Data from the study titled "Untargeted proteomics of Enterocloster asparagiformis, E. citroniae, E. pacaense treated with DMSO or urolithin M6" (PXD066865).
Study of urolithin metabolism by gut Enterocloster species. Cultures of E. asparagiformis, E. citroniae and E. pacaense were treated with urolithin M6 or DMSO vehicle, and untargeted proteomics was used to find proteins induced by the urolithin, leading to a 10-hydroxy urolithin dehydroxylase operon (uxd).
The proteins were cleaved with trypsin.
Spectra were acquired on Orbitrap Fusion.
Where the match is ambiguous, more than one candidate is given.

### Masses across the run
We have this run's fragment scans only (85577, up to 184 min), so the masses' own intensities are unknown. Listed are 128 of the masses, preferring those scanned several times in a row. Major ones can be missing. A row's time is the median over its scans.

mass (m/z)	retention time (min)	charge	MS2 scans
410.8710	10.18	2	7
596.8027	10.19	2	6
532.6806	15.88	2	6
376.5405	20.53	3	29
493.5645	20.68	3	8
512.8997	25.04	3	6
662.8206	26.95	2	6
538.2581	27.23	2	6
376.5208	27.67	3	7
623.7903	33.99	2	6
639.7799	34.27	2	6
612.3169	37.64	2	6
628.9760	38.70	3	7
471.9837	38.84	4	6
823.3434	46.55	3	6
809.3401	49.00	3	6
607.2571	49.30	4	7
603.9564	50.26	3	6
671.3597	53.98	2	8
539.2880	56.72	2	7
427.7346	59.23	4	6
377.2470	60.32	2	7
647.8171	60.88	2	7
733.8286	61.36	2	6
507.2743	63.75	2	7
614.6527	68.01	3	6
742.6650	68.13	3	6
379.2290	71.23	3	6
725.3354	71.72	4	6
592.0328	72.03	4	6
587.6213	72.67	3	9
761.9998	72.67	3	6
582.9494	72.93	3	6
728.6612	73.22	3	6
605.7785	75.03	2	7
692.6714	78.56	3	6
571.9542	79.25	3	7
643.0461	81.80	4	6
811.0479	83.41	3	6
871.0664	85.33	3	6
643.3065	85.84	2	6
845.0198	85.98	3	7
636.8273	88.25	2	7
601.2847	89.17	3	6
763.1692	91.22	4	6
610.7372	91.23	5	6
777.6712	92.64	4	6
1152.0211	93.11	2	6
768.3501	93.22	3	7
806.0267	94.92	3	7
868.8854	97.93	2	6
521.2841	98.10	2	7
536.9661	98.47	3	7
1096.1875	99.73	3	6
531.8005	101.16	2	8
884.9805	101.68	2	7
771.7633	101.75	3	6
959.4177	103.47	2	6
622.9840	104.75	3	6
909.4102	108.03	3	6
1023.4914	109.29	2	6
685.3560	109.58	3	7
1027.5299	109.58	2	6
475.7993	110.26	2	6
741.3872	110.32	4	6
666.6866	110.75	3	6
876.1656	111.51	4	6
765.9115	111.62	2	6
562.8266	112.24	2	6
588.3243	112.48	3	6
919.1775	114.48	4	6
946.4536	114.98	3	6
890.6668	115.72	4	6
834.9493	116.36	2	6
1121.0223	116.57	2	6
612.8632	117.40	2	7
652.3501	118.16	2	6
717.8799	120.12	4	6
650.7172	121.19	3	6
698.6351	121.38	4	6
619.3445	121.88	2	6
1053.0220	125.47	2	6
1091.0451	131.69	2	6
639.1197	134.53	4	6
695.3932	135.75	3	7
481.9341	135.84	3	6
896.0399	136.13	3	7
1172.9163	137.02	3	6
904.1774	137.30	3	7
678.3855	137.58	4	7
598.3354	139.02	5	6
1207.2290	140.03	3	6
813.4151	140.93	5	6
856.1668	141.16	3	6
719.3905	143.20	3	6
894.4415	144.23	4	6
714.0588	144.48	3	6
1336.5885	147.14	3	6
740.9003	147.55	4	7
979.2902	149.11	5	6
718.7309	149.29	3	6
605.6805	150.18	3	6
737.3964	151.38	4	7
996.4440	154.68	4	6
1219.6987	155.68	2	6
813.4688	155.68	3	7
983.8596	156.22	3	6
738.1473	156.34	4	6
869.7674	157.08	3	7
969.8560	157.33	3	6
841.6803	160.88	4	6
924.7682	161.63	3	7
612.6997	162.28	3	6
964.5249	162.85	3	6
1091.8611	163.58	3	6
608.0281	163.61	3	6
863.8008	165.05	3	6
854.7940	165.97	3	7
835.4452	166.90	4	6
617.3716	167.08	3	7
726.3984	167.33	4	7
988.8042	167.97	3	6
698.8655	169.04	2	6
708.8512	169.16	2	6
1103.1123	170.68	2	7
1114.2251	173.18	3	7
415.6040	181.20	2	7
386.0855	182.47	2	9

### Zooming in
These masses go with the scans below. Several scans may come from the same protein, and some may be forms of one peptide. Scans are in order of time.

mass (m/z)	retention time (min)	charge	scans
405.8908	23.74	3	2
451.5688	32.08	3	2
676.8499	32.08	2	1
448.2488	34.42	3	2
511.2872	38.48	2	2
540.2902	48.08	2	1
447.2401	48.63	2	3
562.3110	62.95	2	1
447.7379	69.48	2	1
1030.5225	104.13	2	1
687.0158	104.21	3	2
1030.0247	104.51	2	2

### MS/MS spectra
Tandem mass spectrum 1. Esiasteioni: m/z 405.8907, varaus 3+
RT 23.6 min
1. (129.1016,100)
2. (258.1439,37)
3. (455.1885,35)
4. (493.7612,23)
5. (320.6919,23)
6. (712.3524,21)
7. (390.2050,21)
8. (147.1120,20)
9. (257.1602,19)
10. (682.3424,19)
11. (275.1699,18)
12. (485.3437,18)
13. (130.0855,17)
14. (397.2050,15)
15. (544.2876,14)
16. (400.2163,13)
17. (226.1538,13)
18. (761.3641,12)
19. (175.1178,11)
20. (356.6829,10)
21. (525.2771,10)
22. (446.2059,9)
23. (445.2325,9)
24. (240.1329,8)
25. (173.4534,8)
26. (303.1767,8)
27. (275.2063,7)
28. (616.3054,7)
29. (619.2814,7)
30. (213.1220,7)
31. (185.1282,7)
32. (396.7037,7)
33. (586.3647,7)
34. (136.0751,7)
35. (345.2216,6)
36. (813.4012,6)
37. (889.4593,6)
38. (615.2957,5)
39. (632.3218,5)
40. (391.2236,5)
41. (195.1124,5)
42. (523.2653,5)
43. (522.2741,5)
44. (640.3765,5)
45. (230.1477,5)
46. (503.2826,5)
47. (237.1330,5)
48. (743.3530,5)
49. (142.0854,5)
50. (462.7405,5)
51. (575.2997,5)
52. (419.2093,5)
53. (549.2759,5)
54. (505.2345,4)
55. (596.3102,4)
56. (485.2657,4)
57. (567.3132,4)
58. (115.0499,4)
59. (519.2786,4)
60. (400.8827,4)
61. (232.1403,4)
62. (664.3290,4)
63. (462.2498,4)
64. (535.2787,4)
What each peak is: 129.1016: y1-H2O | 130.0855: y1-NH3 | 147.1120: y1 | 213.1220: b2-NH3 | 230.1477: b2 | 257.1602: y2-H2O | 258.1439: y2-NH3 | 275.1699: y2 | 400.2163: p-NH3(3+) | 445.2325: y7(2+) | 462.7405: b8-NH3(2+) | 485.2657: y4-H2O | 493.7612: y8(2+) | 503.2826: y4 | 535.2787: b9(2+) | 544.2876: y9(2+) | 567.3132: b5-NH3 | 615.2957: y5-NH3 | 632.3218: y5 | 712.3524: int(PKEEID) | 743.3530: y6-H2O | 761.3641: y6 | 889.4593: y7
Best match: KTPKEEIDQK
Confidence: high, 99%
Source protein: Sn-glycerol-3-phosphate ABC transporter ATP-binding protein UgpC (ugpC, A0ABV1D996, Enterocloster hominis)

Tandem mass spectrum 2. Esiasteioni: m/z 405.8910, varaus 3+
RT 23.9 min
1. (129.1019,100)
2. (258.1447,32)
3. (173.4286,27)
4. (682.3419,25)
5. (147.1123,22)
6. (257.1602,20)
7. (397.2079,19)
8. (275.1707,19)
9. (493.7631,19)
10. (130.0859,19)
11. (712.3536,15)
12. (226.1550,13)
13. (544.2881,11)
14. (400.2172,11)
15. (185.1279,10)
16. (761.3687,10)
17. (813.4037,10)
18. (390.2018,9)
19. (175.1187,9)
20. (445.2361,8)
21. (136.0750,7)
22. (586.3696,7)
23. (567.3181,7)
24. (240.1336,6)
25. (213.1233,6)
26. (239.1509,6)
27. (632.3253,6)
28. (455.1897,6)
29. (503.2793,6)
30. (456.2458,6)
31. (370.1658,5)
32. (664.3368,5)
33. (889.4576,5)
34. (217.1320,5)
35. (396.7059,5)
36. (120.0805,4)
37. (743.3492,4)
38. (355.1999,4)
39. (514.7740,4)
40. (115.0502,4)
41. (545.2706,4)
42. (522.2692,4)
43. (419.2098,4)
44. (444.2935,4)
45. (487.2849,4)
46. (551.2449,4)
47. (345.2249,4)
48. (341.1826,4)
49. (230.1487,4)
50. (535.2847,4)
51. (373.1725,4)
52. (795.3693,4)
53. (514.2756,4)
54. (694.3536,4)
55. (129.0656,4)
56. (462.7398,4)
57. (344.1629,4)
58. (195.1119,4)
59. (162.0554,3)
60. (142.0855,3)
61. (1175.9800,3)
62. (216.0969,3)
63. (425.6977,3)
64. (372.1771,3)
Same precursor as scan 1 and at about the same time. The peaks in common include scan 1's y2, y4, y5, y6, y7, y7(2+), y8(2+) and y9(2+).
What each peak is: 129.1019: y1-H2O | 130.0859: y1-NH3 | 147.1123: y1 | 213.1233: b2-NH3 | 230.1487: b2 | 257.1602: y2-H2O | 258.1447: y2-NH3 | 275.1707: y2 | 355.1999: int(PKE) | 372.1771: y6-H2O(2+) | 373.1725: y3-NH3 | 390.2018: y3 | 400.2172: p-NH3(3+) | 445.2361: y7(2+) | 456.2458: int(TPKE) | 462.7398: b8-NH3(2+) | 493.7631: y8(2+) | 503.2793: y4 | 535.2847: b9(2+) | 544.2881: y9(2+) | 567.3181: b5-NH3 | 632.3253: y5 | 712.3536: int(PKEEID) | 743.3492: y6-H2O | 761.3687: y6 | 889.4576: y7
Best match: KTPKEEIDQK
Confidence: high, 99%
Source protein: Sn-glycerol-3-phosphate ABC transporter ATP-binding protein UgpC (ugpC, A0ABV1D996, Enterocloster hominis)

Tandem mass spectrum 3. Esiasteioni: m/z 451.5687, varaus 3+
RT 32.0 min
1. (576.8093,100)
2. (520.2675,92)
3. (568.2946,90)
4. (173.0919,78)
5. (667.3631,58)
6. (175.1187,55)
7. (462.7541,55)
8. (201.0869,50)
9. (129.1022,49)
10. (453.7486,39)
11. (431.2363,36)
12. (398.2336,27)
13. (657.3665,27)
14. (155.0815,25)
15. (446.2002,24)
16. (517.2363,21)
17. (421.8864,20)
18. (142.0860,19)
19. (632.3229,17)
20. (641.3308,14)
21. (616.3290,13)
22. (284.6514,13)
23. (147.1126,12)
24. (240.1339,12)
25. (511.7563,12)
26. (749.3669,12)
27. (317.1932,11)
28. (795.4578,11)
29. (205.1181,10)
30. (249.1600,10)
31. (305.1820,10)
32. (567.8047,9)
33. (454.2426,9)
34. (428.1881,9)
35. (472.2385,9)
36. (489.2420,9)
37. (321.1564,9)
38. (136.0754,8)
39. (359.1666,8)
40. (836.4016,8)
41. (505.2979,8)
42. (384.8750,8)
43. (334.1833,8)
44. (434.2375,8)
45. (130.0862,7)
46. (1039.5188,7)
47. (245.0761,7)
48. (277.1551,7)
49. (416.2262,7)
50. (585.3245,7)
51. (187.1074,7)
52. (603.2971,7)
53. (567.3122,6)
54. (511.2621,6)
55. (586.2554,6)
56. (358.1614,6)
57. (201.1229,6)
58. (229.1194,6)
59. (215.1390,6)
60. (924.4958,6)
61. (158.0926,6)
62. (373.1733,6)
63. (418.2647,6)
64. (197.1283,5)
What each peak is: 158.0926: y1-NH3 | 173.0919: a2 | 175.1187: y1 | 201.0869: b2 | 201.1229: int(ID-CO) | 229.1194: int(ID) | 245.0761: int(DE) | 284.6514: y5(2+) | 317.1932: y3 | 334.1833: y6(2+) | 358.1614: int(EID) | 373.1733: int(DEK) | 384.8750: y10(3+) | 398.2336: y7(2+) | 431.2363: y4 | 453.7486: y8-H2O(2+) | 454.2426: y8-NH3(2+) | 462.7541: y8(2+) | 472.2385: int(DEKV) | 511.2621: y9-H2O(2+) | 511.7563: y9-NH3(2+) | 520.2675: y9(2+) | 567.8047: y10-H2O(2+) | 568.2946: y5 | 576.8093: y10(2+) | 632.3229: y11-H2O(2+) | 641.3308: y11(2+) | 667.3631: y6 | 795.4578: y7 | 924.4958: y8 | 1039.5188: y9
Best match: AEIDEKVHNAAR
Confidence: high, 99%
Source protein: a variant or close relative of Sn-glycerol-3-phosphate ABC transporter ATP-binding protein UgpC (ugpC, A0ABV1D996, Enterocloster hominis)

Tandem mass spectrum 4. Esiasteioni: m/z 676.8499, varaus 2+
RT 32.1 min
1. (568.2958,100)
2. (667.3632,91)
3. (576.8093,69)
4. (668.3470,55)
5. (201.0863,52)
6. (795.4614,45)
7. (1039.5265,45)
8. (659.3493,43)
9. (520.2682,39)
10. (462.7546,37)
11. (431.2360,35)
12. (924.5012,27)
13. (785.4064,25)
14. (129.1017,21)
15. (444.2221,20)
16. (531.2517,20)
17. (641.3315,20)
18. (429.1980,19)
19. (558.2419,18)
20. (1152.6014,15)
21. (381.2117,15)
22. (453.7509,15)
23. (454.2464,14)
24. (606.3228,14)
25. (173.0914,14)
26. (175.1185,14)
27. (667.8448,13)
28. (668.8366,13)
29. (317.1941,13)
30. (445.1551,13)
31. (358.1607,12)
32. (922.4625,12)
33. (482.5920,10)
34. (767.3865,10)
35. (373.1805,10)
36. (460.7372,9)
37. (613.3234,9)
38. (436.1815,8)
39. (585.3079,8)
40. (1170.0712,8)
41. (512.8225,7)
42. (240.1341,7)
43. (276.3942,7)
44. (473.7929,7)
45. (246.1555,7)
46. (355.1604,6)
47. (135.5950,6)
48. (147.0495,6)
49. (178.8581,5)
Same neutral mass as scan 3, at another charge and at about the same time. Recurring here: that scan's y6, y7, y8, y8(2+), y9, y9(2+), y10(2+) and y11(2+).
What each peak is: 173.0914: a2 | 175.1185: y1 | 201.0863: b2 | 246.1555: y2 | 317.1941: y3 | 358.1607: int(EID) | 429.1980: b4 | 431.2360: y4 | 453.7509: y8-H2O(2+) | 462.7546: y8(2+) | 520.2682: y9(2+) | 558.2419: b5 | 568.2958: y5 | 576.8093: y10(2+) | 641.3315: y11(2+) | 667.3632: y6 | 667.8448: p-H2O(2+) | 767.3865: b7-H2O | 785.4064: b7 | 795.4614: y7 | 922.4625: b8 | 924.5012: y8 | 1039.5265: y9 | 1152.6014: y10
Best match: AEIDEKVHNAAR
Confidence: high, 99%
Source protein: a variant or close relative of Sn-glycerol-3-phosphate ABC transporter ATP-binding protein UgpC (ugpC, A0ABV1D996, Enterocloster hominis)

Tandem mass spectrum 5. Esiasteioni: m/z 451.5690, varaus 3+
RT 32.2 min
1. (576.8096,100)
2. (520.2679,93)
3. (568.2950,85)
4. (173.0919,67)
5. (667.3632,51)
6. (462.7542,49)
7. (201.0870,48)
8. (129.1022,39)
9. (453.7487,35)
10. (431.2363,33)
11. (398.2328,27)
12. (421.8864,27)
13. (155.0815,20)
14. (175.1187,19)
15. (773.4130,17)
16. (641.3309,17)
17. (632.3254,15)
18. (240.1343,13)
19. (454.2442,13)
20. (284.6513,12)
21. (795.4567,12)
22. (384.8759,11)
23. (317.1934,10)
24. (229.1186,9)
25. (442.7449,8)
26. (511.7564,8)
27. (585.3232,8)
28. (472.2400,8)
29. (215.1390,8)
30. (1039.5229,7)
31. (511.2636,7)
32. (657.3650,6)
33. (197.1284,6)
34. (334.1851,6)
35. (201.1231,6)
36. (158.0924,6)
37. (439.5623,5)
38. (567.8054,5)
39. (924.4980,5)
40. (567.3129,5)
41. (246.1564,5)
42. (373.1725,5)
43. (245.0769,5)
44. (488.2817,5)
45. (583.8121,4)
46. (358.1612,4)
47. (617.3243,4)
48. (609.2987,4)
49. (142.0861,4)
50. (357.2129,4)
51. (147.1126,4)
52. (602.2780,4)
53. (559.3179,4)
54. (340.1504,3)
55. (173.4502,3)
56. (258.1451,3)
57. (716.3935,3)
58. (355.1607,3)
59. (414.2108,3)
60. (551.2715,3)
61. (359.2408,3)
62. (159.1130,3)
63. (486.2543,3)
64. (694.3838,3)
The same neutral mass as scan 4, in a different charge state and at about the same time. Shared peaks include that scan's y6, y7, y8, y8(2+), y9, y9(2+), y10(2+) and y11(2+).
What each peak is: 158.0924: y1-NH3 | 173.0919: a2 | 175.1187: y1 | 201.0870: b2 | 201.1231: int(ID-CO) | 229.1186: int(ID) | 240.1343: int(EK-H2O) | 245.0769: int(DE) | 246.1564: y2 | 258.1451: int(EK) | 284.6513: y5(2+) | 317.1934: y3 | 334.1851: y6(2+) | 340.1504: int(EID-H2O) | 355.1607: int(DEK-H2O) | 357.2129: int(EKV) | 358.1612: int(EID) | 373.1725: int(DEK) | 384.8759: y10(3+) | 398.2328: y7(2+) | 414.2108: y4-NH3 | 431.2363: y4 | 453.7487: y8-H2O(2+) | 454.2442: y8-NH3(2+) | 462.7542: y8(2+) | 472.2400: int(DEKV) | 486.2543: int(IDEK) | 511.2636: y9-H2O(2+) | 511.7564: y9-NH3(2+) | 520.2679: y9(2+) | 551.2715: y5-NH3 | 567.8054: y10-H2O(2+) | 568.2950: y5 | 576.8096: y10(2+) | 632.3254: y11-H2O(2+) | 641.3309: y11(2+) | 667.3632: y6 | 795.4567: y7 | 924.4980: y8 | 1039.5229: y9
Best match: AEIDEKVHNAAR
Confidence: high, 99%
Source protein: a variant or close relative of Sn-glycerol-3-phosphate ABC transporter ATP-binding protein UgpC (ugpC, A0ABV1D996, Enterocloster hominis)

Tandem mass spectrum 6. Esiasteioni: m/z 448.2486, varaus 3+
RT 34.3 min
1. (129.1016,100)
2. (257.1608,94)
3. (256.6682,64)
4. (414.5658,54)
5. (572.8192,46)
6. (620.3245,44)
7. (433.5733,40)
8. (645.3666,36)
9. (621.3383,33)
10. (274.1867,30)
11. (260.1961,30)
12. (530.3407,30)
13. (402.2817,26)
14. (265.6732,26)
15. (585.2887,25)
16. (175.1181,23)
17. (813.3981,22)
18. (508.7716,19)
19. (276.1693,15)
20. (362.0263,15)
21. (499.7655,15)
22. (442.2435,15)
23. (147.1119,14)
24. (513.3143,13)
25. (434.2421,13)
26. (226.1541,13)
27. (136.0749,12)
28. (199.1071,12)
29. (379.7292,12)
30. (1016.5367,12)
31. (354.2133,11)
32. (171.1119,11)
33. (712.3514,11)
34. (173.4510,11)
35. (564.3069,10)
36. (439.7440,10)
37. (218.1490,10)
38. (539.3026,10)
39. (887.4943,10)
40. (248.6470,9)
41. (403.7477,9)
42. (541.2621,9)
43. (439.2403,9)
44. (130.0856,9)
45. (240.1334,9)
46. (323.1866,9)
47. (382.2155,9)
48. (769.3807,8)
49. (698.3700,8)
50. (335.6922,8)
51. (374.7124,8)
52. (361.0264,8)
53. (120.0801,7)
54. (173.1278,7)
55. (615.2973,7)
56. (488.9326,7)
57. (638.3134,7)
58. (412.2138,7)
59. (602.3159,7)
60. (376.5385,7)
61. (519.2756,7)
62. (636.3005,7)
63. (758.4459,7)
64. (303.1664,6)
What each peak is: 171.1119: a2 | 175.1181: y1 | 199.1071: b2 | 226.1541: int(PK) | 257.1608: y2-NH3 | 265.6732: y4(2+) | 274.1867: y2 | 323.1866: y5(2+) | 379.7292: y6(2+) | 382.2155: y9(3+) | 402.2817: y3 | 414.5658: y10(3+) | 442.2435: p-H2O(3+) | 499.7655: y8-H2O(2+) | 508.7716: y8(2+) | 513.3143: y4-NH3 | 530.3407: y4 | 564.3069: y9-NH3(2+) | 572.8192: y9(2+) | 585.2887: b5 | 645.3666: y5 | 698.3700: b6 | 712.3514: int(PKEEID) | 758.4459: y6 | 813.3981: b7 | 887.4943: y7 | 1016.5367: y8
Best match: TPKEEIDQKVR
Confidence: high, 99%
Source protein: Sn-glycerol-3-phosphate ABC transporter ATP-binding protein UgpC (ugpC, A0ABV1D996, Enterocloster hominis)

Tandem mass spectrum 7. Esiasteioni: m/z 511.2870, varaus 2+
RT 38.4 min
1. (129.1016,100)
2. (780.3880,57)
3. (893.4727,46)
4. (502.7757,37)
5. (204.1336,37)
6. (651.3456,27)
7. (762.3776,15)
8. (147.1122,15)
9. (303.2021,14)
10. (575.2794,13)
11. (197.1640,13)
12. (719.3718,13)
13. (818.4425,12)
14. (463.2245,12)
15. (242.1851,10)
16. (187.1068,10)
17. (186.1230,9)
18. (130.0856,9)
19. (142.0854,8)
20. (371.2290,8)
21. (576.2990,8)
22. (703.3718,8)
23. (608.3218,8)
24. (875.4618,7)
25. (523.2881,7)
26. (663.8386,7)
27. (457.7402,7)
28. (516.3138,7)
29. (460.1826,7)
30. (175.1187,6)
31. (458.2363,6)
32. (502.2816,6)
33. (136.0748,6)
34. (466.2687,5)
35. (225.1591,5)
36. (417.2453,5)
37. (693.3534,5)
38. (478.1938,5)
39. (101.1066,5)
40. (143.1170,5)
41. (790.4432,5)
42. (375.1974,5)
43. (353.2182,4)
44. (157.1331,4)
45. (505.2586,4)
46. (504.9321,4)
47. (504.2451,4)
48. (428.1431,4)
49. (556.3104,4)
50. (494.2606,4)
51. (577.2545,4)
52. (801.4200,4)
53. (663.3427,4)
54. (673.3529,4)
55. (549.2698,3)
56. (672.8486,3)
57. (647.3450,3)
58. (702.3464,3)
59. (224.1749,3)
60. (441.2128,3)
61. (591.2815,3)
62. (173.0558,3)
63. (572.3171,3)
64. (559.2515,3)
What each peak is: 101.1066: a1 | 129.1016: y1-H2O | 130.0856: y1-NH3 | 136.0748: imm(Y) | 147.1122: y1 | 186.1230: y2-H2O | 187.1068: y2-NH3 | 204.1336: y2 | 224.1749: b2-H2O | 225.1591: b2-NH3 | 242.1851: b2 | 303.2021: y3 | 353.2182: b3-H2O | 371.2290: b3 | 466.2687: y4 | 502.2816: p-H2O(2+) | 502.7757: p-NH3(2+) | 523.2881: y5 | 556.3104: b6 | 651.3456: y7 | 702.3464: b7-NH3 | 719.3718: b7 | 762.3776: y8-H2O | 780.3880: y8 | 790.4432: a8 | 801.4200: b8-NH3 | 818.4425: b8 | 875.4618: b9 | 893.4727: y9
Best match: KLEGAGYVGK
Confidence: high, 99%
Source protein: a variant or close relative of Sn-glycerol-3-phosphate ABC transporter ATP-binding protein UgpC (ugpC, A0ABV1D996, Enterocloster hominis)

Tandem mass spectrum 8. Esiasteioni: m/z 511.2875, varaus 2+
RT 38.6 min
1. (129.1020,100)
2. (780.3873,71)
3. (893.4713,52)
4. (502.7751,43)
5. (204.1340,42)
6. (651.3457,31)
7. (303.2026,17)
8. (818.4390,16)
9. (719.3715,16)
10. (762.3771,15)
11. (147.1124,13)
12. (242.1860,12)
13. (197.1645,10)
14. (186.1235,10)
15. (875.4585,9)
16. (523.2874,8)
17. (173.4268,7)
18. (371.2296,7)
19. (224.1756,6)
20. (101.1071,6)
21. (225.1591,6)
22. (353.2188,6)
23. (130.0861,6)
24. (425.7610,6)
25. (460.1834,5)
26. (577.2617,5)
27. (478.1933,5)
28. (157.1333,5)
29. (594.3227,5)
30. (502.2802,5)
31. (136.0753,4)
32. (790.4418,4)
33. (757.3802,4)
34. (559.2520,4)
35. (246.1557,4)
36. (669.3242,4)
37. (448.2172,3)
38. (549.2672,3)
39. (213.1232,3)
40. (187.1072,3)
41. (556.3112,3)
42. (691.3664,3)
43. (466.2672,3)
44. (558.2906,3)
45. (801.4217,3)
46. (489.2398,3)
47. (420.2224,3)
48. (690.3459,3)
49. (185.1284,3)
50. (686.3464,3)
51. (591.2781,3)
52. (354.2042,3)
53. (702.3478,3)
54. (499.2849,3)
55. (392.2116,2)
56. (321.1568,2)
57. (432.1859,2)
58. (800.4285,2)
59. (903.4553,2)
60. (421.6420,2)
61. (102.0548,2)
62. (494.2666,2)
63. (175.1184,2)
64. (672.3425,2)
The same precursor as scan 7 and at about the same time. Recurring here: scan 7's y1, y2, y3, y4, y5, y7, y8 and y9.
What each peak is: 101.1071: a1 | 102.0548: imm(E) | 129.1020: y1-H2O | 130.0861: y1-NH3 | 136.0753: imm(Y) | 147.1124: y1 | 186.1235: y2-H2O | 187.1072: y2-NH3 | 204.1340: y2 | 224.1756: b2-H2O | 225.1591: b2-NH3 | 242.1860: b2 | 303.2026: y3 | 353.2188: b3-H2O | 354.2042: b3-NH3 | 371.2296: b3 | 466.2672: y4 | 499.2849: b5 | 502.2802: p-H2O(2+) | 502.7751: p-NH3(2+) | 523.2874: y5 | 556.3112: b6 | 594.3227: y6 | 651.3457: y7 | 702.3478: b7-NH3 | 719.3715: b7 | 762.3771: y8-H2O | 780.3873: y8 | 790.4418: a8 | 800.4285: b8-H2O | 818.4390: b8 | 875.4585: b9 | 893.4713: y9
Best match: KLEGAGYVGK
Confidence: high, 99%
Source protein: a variant or close relative of Sn-glycerol-3-phosphate ABC transporter ATP-binding protein UgpC (ugpC, A0ABV1D996, Enterocloster hominis)

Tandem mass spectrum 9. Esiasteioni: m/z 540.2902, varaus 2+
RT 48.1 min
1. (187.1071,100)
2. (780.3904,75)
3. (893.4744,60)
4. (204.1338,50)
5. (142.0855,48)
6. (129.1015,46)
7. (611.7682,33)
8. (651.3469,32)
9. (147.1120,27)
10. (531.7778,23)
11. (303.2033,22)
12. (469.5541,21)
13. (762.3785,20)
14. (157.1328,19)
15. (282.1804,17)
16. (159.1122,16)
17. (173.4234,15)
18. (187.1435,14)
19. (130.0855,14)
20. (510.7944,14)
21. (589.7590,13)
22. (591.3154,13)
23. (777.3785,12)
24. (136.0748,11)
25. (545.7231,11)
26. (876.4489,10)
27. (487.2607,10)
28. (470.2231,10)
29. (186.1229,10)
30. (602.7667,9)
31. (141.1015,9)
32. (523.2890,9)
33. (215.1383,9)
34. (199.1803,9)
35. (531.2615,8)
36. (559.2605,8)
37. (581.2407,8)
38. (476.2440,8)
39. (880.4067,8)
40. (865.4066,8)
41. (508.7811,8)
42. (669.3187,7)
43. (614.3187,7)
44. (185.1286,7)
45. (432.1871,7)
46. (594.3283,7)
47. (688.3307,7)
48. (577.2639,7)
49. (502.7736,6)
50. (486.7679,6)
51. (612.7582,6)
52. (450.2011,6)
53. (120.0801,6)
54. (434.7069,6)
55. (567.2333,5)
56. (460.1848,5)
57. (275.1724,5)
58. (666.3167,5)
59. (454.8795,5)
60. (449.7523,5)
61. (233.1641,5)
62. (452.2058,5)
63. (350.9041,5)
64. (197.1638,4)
Against scan 8, the neutral mass is about 58.01 Da heavier. The peaks in common include that scan's y1, y2, y3, y5, y6, y7, y8 and y9. Moved by the same mass: that scan's b6 to 614.3187, b7 to 777.3785, b8 to 876.4489.
What each peak is: 129.1015: y1-H2O | 130.0855: y1-NH3 | 136.0748: imm(Y) | 147.1120: y1 | 159.1122: a1 | 186.1229: y2-H2O | 187.1071: y2-NH3 | 204.1338: y2 | 282.1804: b2-H2O | 303.2033: y3 | 523.2890: y5 | 531.7778: p-NH3(2+) | 594.3283: y6 | 614.3187: b6 | 651.3469: y7 | 762.3785: y8-H2O | 777.3785: b7 | 780.3904: y8 | 876.4489: b8 | 893.4744: y9
Best match: K[Carboxymethyl]LEGAGYVGK
Confidence: medium, 75%
Close rivals: something unlisted - very low, 25%
Source protein: a variant or close relative of Sn-glycerol-3-phosphate ABC transporter ATP-binding protein UgpC (ugpC, A0ABV1D996, Enterocloster hominis), if the peptide is right

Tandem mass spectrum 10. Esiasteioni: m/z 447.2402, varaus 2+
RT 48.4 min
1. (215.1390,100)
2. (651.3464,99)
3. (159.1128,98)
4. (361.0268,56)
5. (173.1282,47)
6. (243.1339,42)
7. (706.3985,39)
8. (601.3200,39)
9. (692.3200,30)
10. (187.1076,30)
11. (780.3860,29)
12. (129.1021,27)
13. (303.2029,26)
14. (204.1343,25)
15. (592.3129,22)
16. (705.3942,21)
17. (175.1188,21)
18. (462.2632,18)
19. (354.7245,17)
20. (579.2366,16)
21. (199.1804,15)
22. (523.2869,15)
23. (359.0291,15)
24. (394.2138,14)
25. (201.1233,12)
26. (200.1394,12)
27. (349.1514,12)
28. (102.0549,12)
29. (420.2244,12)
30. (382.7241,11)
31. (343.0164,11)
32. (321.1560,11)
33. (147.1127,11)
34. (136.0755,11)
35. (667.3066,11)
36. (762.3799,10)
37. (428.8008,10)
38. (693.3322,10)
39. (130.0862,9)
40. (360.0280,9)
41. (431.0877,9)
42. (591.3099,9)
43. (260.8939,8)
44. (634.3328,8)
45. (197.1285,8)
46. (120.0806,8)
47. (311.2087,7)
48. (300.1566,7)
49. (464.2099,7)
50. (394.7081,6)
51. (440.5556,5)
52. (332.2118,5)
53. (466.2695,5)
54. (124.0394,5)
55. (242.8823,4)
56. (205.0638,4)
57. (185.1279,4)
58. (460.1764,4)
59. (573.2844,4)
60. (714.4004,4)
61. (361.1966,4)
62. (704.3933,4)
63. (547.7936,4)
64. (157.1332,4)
Compared with scan 7, this peptide measures about 128.09 Da lighter. Shared peaks include scan 7's y1, y2, y3, y4, y5, y7 and y8. Shifted by that mass: scan 7's b3 to 243.1339 (b2 here).
What each peak is: 102.0549: imm(E) | 129.1021: y1-H2O | 130.0862: y1-NH3 | 136.0755: imm(Y) | 147.1127: y1 | 187.1076: y2-NH3 | 204.1343: y2 | 215.1390: a2 | 243.1339: b2 | 300.1566: b3 | 303.2029: y3 | 349.1514: int(GAGY) | 466.2695: y4 | 523.2869: y5 | 651.3464: y7 | 762.3799: y8-H2O | 780.3860: y8
Best match: LEGAGYVGK
Confidence: high, 99%
Source protein: a variant or close relative of Sn-glycerol-3-phosphate ABC transporter ATP-binding protein UgpC (ugpC, A0ABV1D996, Enterocloster hominis)

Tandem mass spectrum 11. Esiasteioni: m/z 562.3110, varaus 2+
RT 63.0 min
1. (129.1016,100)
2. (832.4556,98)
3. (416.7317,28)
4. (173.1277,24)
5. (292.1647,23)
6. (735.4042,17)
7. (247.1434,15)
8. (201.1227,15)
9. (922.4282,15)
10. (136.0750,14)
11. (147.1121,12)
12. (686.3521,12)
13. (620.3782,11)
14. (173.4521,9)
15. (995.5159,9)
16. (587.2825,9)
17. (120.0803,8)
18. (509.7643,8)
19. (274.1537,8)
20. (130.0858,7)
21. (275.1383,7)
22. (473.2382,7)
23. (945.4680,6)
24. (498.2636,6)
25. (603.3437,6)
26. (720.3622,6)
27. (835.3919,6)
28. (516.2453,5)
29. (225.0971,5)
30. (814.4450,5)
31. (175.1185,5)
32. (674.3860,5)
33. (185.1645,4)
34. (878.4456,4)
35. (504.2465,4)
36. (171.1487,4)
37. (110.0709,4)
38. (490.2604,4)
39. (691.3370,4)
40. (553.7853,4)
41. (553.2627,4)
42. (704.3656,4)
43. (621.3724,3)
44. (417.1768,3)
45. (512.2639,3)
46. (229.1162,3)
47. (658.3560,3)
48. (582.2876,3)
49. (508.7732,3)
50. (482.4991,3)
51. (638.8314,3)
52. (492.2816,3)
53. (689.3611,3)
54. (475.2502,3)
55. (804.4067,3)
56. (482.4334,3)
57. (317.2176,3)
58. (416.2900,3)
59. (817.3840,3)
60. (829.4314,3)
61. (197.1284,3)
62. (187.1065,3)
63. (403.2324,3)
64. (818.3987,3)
What each peak is: 120.0803: imm(F) | 129.1016: y1-H2O | 130.0858: y1-NH3 | 136.0750: imm(Y) | 147.1121: y1 | 247.1434: int(FV) | 274.1537: b2-H2O | 275.1383: b2-NH3 | 292.1647: b2 | 317.2176: y3 | 416.2900: y4 | 416.7317: y8(2+) | 417.1768: int(PN[Deamidated]GF) | 498.2636: y9(2+) | 504.2465: b4 | 516.2453: int(PN[Deamidated]GFV) | 587.2825: int(PN[Deamidated]GFVA) | 603.3437: y6-NH3 | 620.3782: y6 | 735.4042: y7 | 832.4556: y8 | 878.4456: b8 | 995.5159: y9
Best match: KYPN[Deamidated]GFVAVK
Confidence: high, 99%
Source protein: Sn-glycerol-3-phosphate ABC transporter ATP-binding protein UgpC (ugpC, A0ABV1D996, Enterocloster hominis)

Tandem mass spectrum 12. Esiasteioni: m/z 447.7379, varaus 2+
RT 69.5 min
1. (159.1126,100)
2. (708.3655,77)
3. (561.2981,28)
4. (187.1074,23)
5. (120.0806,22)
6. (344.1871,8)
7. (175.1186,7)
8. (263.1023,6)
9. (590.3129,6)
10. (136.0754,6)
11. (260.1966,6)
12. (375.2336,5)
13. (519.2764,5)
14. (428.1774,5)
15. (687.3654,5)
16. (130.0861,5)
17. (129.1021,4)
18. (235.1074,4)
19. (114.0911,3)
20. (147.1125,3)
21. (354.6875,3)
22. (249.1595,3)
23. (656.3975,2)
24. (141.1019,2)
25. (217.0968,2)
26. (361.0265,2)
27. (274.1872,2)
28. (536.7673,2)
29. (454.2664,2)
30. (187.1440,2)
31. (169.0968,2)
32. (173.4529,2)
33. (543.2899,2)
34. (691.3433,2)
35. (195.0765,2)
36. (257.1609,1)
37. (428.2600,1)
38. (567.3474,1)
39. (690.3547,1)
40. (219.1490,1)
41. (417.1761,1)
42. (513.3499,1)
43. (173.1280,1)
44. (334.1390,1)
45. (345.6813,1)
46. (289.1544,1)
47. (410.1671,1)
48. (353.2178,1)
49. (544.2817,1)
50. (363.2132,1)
What each peak is: 120.0806: imm(F) | 159.1126: a2 | 169.0968: b2-H2O | 175.1186: y1 | 187.1074: b2 | 235.1074: int(FD-CO) | 257.1609: y2-NH3 | 263.1023: int(FD) | 274.1872: y2 | 334.1390: int(FDA) | 345.6813: y6-H2O(2+) | 354.6875: y6(2+) | 375.2336: y3 | 428.2600: y4-H2O | 543.2899: y5-H2O | 561.2981: y5 | 690.3547: y6-H2O | 691.3433: y6-NH3 | 708.3655: y6
Best match: SVFDATVR
Confidence: fairly high, 90%
Source protein: a variant or close relative of Sn-glycerol-3-phosphate ABC transporter ATP-binding protein UgpC (ugpC, A0ABV1D996, Enterocloster hominis)

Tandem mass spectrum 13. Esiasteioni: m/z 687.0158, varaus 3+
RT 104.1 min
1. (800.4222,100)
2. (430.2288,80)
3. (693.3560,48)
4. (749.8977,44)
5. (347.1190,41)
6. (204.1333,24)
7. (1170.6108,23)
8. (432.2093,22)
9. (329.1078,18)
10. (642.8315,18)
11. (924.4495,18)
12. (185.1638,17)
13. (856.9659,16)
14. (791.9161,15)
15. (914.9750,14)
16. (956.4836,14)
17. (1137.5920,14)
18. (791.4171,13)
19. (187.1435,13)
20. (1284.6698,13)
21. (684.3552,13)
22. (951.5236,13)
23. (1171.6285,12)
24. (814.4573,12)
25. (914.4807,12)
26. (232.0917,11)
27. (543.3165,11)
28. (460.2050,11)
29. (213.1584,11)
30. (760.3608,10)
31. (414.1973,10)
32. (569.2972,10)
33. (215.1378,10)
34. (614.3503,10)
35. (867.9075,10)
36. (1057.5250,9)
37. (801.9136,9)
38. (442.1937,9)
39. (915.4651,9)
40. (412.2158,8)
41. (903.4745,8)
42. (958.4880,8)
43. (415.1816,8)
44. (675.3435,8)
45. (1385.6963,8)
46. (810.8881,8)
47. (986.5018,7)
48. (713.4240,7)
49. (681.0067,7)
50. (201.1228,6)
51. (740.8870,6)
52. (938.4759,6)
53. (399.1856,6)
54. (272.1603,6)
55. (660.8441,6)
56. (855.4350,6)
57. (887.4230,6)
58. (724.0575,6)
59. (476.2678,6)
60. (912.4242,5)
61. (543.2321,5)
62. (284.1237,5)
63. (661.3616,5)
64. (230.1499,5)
What each peak is: 187.1435: int(IT-CO) | 201.1228: int(TV) | 204.1333: y2 | 215.1378: int(IT) | 232.0917: b3 | 272.1603: y5(2+) | 284.1237: int(PEG) | 329.1078: b4-H2O | 347.1190: b4 | 412.2158: y4-H2O | 430.2288: y4 | 432.2093: a5 | 442.1937: b5-H2O | 460.2050: b5 | 476.2678: y9(2+) | 543.2321: b6-H2O | 543.3165: y5 | 569.2972: y11(2+) | 614.3503: y6 | 642.8315: y12(2+) | 681.0067: p-H2O(3+) | 684.3552: y13-H2O(2+) | 693.3560: y13(2+) | 713.4240: y7 | 740.8870: y14-H2O(2+) | 749.8977: y14(2+) | 791.4171: y15-H2O(2+) | 791.9161: y15-NH3(2+) | 800.4222: y15(2+) | 814.4573: y8 | 856.9659: y16(2+) | 914.4807: y17(2+) | 914.9750: y17(2+) iso1 | 951.5236: y9 | 986.5018: y19(2+) | 1137.5920: y11 | 1284.6698: y12 | 1385.6963: y13
Best match: SGSDITLTFGEHTVALPEGK
Confidence: high, 99%
Source protein: a variant or close relative of Sn-glycerol-3-phosphate ABC transporter ATP-binding protein UgpC (ugpC, A0ABV1D996, Enterocloster hominis)

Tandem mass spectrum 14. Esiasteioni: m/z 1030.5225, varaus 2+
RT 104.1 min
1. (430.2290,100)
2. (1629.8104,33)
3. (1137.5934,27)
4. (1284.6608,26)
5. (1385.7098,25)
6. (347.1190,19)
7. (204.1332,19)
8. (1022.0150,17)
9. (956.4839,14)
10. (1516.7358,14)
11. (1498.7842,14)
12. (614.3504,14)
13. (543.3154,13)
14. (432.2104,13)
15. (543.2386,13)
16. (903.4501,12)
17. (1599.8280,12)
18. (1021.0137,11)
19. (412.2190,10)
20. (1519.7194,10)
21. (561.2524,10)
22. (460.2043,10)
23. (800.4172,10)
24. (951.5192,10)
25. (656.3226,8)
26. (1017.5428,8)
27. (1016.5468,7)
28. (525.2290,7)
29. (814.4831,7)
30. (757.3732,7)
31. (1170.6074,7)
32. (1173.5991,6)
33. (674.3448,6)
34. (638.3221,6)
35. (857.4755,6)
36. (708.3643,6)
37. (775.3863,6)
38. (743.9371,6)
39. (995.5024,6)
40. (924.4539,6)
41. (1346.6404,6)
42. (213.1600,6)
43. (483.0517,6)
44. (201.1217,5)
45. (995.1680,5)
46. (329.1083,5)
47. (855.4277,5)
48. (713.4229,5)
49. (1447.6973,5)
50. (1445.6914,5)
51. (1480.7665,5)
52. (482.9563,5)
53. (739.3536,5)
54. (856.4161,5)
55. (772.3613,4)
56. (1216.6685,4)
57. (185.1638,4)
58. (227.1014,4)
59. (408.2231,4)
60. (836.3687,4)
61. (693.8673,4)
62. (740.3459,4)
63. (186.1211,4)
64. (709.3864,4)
What each peak is: 201.1217: int(TV) | 204.1332: y2 | 227.1014: int(PE) | 329.1083: b4-H2O | 347.1190: b4 | 412.2190: y4-H2O | 430.2290: y4 | 432.2104: a5 | 460.2043: b5 | 543.2386: b6-H2O | 543.3154: y5 | 561.2524: b6 | 614.3504: y6 | 656.3226: b7-H2O | 674.3448: b7 | 713.4229: y7 | 757.3732: b8-H2O | 775.3863: b8 | 800.4172: y15(2+) | 814.4831: y8 | 951.5192: y9 | 1021.0137: p-H2O(2+) | 1137.5934: y11 | 1284.6608: y12 | 1346.6404: b13 | 1385.7098: y13 | 1445.6914: b14 | 1480.7665: y14-H2O | 1498.7842: y14 | 1516.7358: b15 | 1599.8280: y15 | 1629.8104: b16
Best match: SGSDITLTFGEHTVALPEGK via the M+1 peak
Confidence: high, 99%
Source protein: a variant or close relative of Sn-glycerol-3-phosphate ABC transporter ATP-binding protein UgpC (ugpC, A0ABV1D996, Enterocloster hominis)

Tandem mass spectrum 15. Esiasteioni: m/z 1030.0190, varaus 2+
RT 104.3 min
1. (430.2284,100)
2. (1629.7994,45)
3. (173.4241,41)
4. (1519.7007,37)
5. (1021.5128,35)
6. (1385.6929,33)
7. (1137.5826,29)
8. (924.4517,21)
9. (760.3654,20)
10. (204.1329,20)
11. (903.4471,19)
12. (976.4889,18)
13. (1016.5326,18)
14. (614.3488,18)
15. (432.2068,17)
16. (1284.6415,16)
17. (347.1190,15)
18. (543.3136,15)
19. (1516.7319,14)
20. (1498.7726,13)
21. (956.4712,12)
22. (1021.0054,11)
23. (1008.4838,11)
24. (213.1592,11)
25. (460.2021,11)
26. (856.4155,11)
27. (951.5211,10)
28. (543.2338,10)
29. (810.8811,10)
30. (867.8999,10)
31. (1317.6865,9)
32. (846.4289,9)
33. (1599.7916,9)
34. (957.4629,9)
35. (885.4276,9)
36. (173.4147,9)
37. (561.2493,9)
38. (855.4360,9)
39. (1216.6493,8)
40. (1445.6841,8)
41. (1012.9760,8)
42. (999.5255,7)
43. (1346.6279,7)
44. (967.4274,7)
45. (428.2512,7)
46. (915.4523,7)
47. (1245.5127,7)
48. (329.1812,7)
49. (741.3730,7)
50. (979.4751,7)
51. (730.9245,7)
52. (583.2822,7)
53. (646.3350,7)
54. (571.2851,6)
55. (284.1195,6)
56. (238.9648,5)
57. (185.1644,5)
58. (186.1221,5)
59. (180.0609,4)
Same neutral mass as scan 13, in a different charge state and at about the same time. The peaks in common include scan 13's y2, y4, y5, y6, y9, y11, y12 and y13.
What each peak is: 186.1221: y2-H2O | 204.1329: y2 | 347.1190: b4 | 430.2284: y4 | 432.2068: a5 | 460.2021: b5 | 543.2338: b6-H2O | 543.3136: y5 | 561.2493: b6 | 614.3488: y6 | 741.3730: y14-NH3(2+) | 951.5211: y9 | 979.4751: b10 | 1021.0054: p-H2O(2+) | 1021.5128: p-NH3(2+) | 1137.5826: y11 | 1284.6415: y12 | 1346.6279: b13 | 1385.6929: y13 | 1445.6841: b14 | 1498.7726: y14 | 1516.7319: b15 | 1629.7994: b16
Best match: SGSDITLTFGEHTVALPEGK
Confidence: high, 99%
Source protein: a variant or close relative of Sn-glycerol-3-phosphate ABC transporter ATP-binding protein UgpC (ugpC, A0ABV1D996, Enterocloster hominis)

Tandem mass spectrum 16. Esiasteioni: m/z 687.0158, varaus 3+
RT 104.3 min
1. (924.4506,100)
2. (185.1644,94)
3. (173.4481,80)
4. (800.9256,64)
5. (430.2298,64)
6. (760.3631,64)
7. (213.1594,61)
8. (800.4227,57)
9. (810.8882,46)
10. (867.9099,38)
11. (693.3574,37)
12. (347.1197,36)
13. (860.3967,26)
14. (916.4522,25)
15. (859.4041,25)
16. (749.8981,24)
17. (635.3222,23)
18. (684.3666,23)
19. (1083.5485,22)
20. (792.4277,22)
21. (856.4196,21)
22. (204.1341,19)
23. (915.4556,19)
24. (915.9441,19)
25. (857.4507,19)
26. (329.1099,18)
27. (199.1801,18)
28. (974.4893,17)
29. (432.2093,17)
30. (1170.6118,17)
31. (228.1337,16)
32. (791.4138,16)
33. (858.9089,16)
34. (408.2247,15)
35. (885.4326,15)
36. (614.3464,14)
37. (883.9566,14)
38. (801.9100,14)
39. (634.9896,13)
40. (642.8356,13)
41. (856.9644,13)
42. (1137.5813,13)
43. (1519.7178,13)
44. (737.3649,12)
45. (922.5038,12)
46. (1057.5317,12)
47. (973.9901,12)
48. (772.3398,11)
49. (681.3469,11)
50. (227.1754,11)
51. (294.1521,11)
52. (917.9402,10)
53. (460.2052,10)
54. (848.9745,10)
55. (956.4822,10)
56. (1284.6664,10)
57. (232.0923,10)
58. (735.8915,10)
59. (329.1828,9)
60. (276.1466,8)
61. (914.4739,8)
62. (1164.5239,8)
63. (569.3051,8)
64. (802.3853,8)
Same precursor as scan 13 and at about the same time. The peaks in common include scan 13's y11(2+), y12, y12(2+), y13(2+), y14(2+), y15(2+), y16(2+) and y17(2+).
What each peak is: 204.1341: y2 | 232.0923: b3 | 329.1099: b4-H2O | 347.1197: b4 | 430.2298: y4 | 432.2093: a5 | 460.2052: b5 | 569.3051: y11(2+) | 614.3464: y6 | 642.8356: y12(2+) | 681.3469: p-NH3(3+) | 693.3574: y13(2+) | 749.8981: y14(2+) | 791.4138: y15-H2O(2+) | 800.4227: y15(2+) | 800.9256: y15(2+) iso1 | 856.9644: y16(2+) | 914.4739: y17(2+) | 1137.5813: y11 | 1284.6664: y12
Best match: SGSDITLTFGEHTVALPEGK
Confidence: high, 99%
Source protein: a variant or close relative of Sn-glycerol-3-phosphate ABC transporter ATP-binding protein UgpC (ugpC, A0ABV1D996, Enterocloster hominis)

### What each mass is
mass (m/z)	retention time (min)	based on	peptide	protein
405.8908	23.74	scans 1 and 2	KTPKEEIDQK	ugpC
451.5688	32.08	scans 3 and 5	AEIDEKVHNAAR	a variant or close relative of ugpC
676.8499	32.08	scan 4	AEIDEKVHNAAR	a variant or close relative of ugpC
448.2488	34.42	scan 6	TPKEEIDQKVR	ugpC
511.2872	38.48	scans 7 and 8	KLEGAGYVGK	a variant or close relative of ugpC
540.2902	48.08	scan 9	K[Carboxymethyl]LEGAGYVGK (uncertain)	a variant or close relative of ugpC, if the peptide is right
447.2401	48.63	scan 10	LEGAGYVGK	a variant or close relative of ugpC
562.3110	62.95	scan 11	KYPN[Deamidated]GFVAVK	ugpC
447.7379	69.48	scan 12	SVFDATVR	a variant or close relative of ugpC
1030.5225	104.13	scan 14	SGSDITLTFGEHTVALPEGK via the M+1 peak	a variant or close relative of ugpC
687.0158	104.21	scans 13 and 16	SGSDITLTFGEHTVALPEGK	a variant or close relative of ugpC
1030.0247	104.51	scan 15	SGSDITLTFGEHTVALPEGK	a variant or close relative of ugpC

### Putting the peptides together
- Scans 1, 2, 3, 4, 5, 6, 7, 8, 10, 11, 12, 13, 14, 15 and 16: 8 peptides of Sn-glycerol-3-phosphate ABC transporter ATP-binding protein UgpC (ugpC, A0ABV1D996, Enterocloster hominis) or of its close relatives. Scan 9 may belong here too.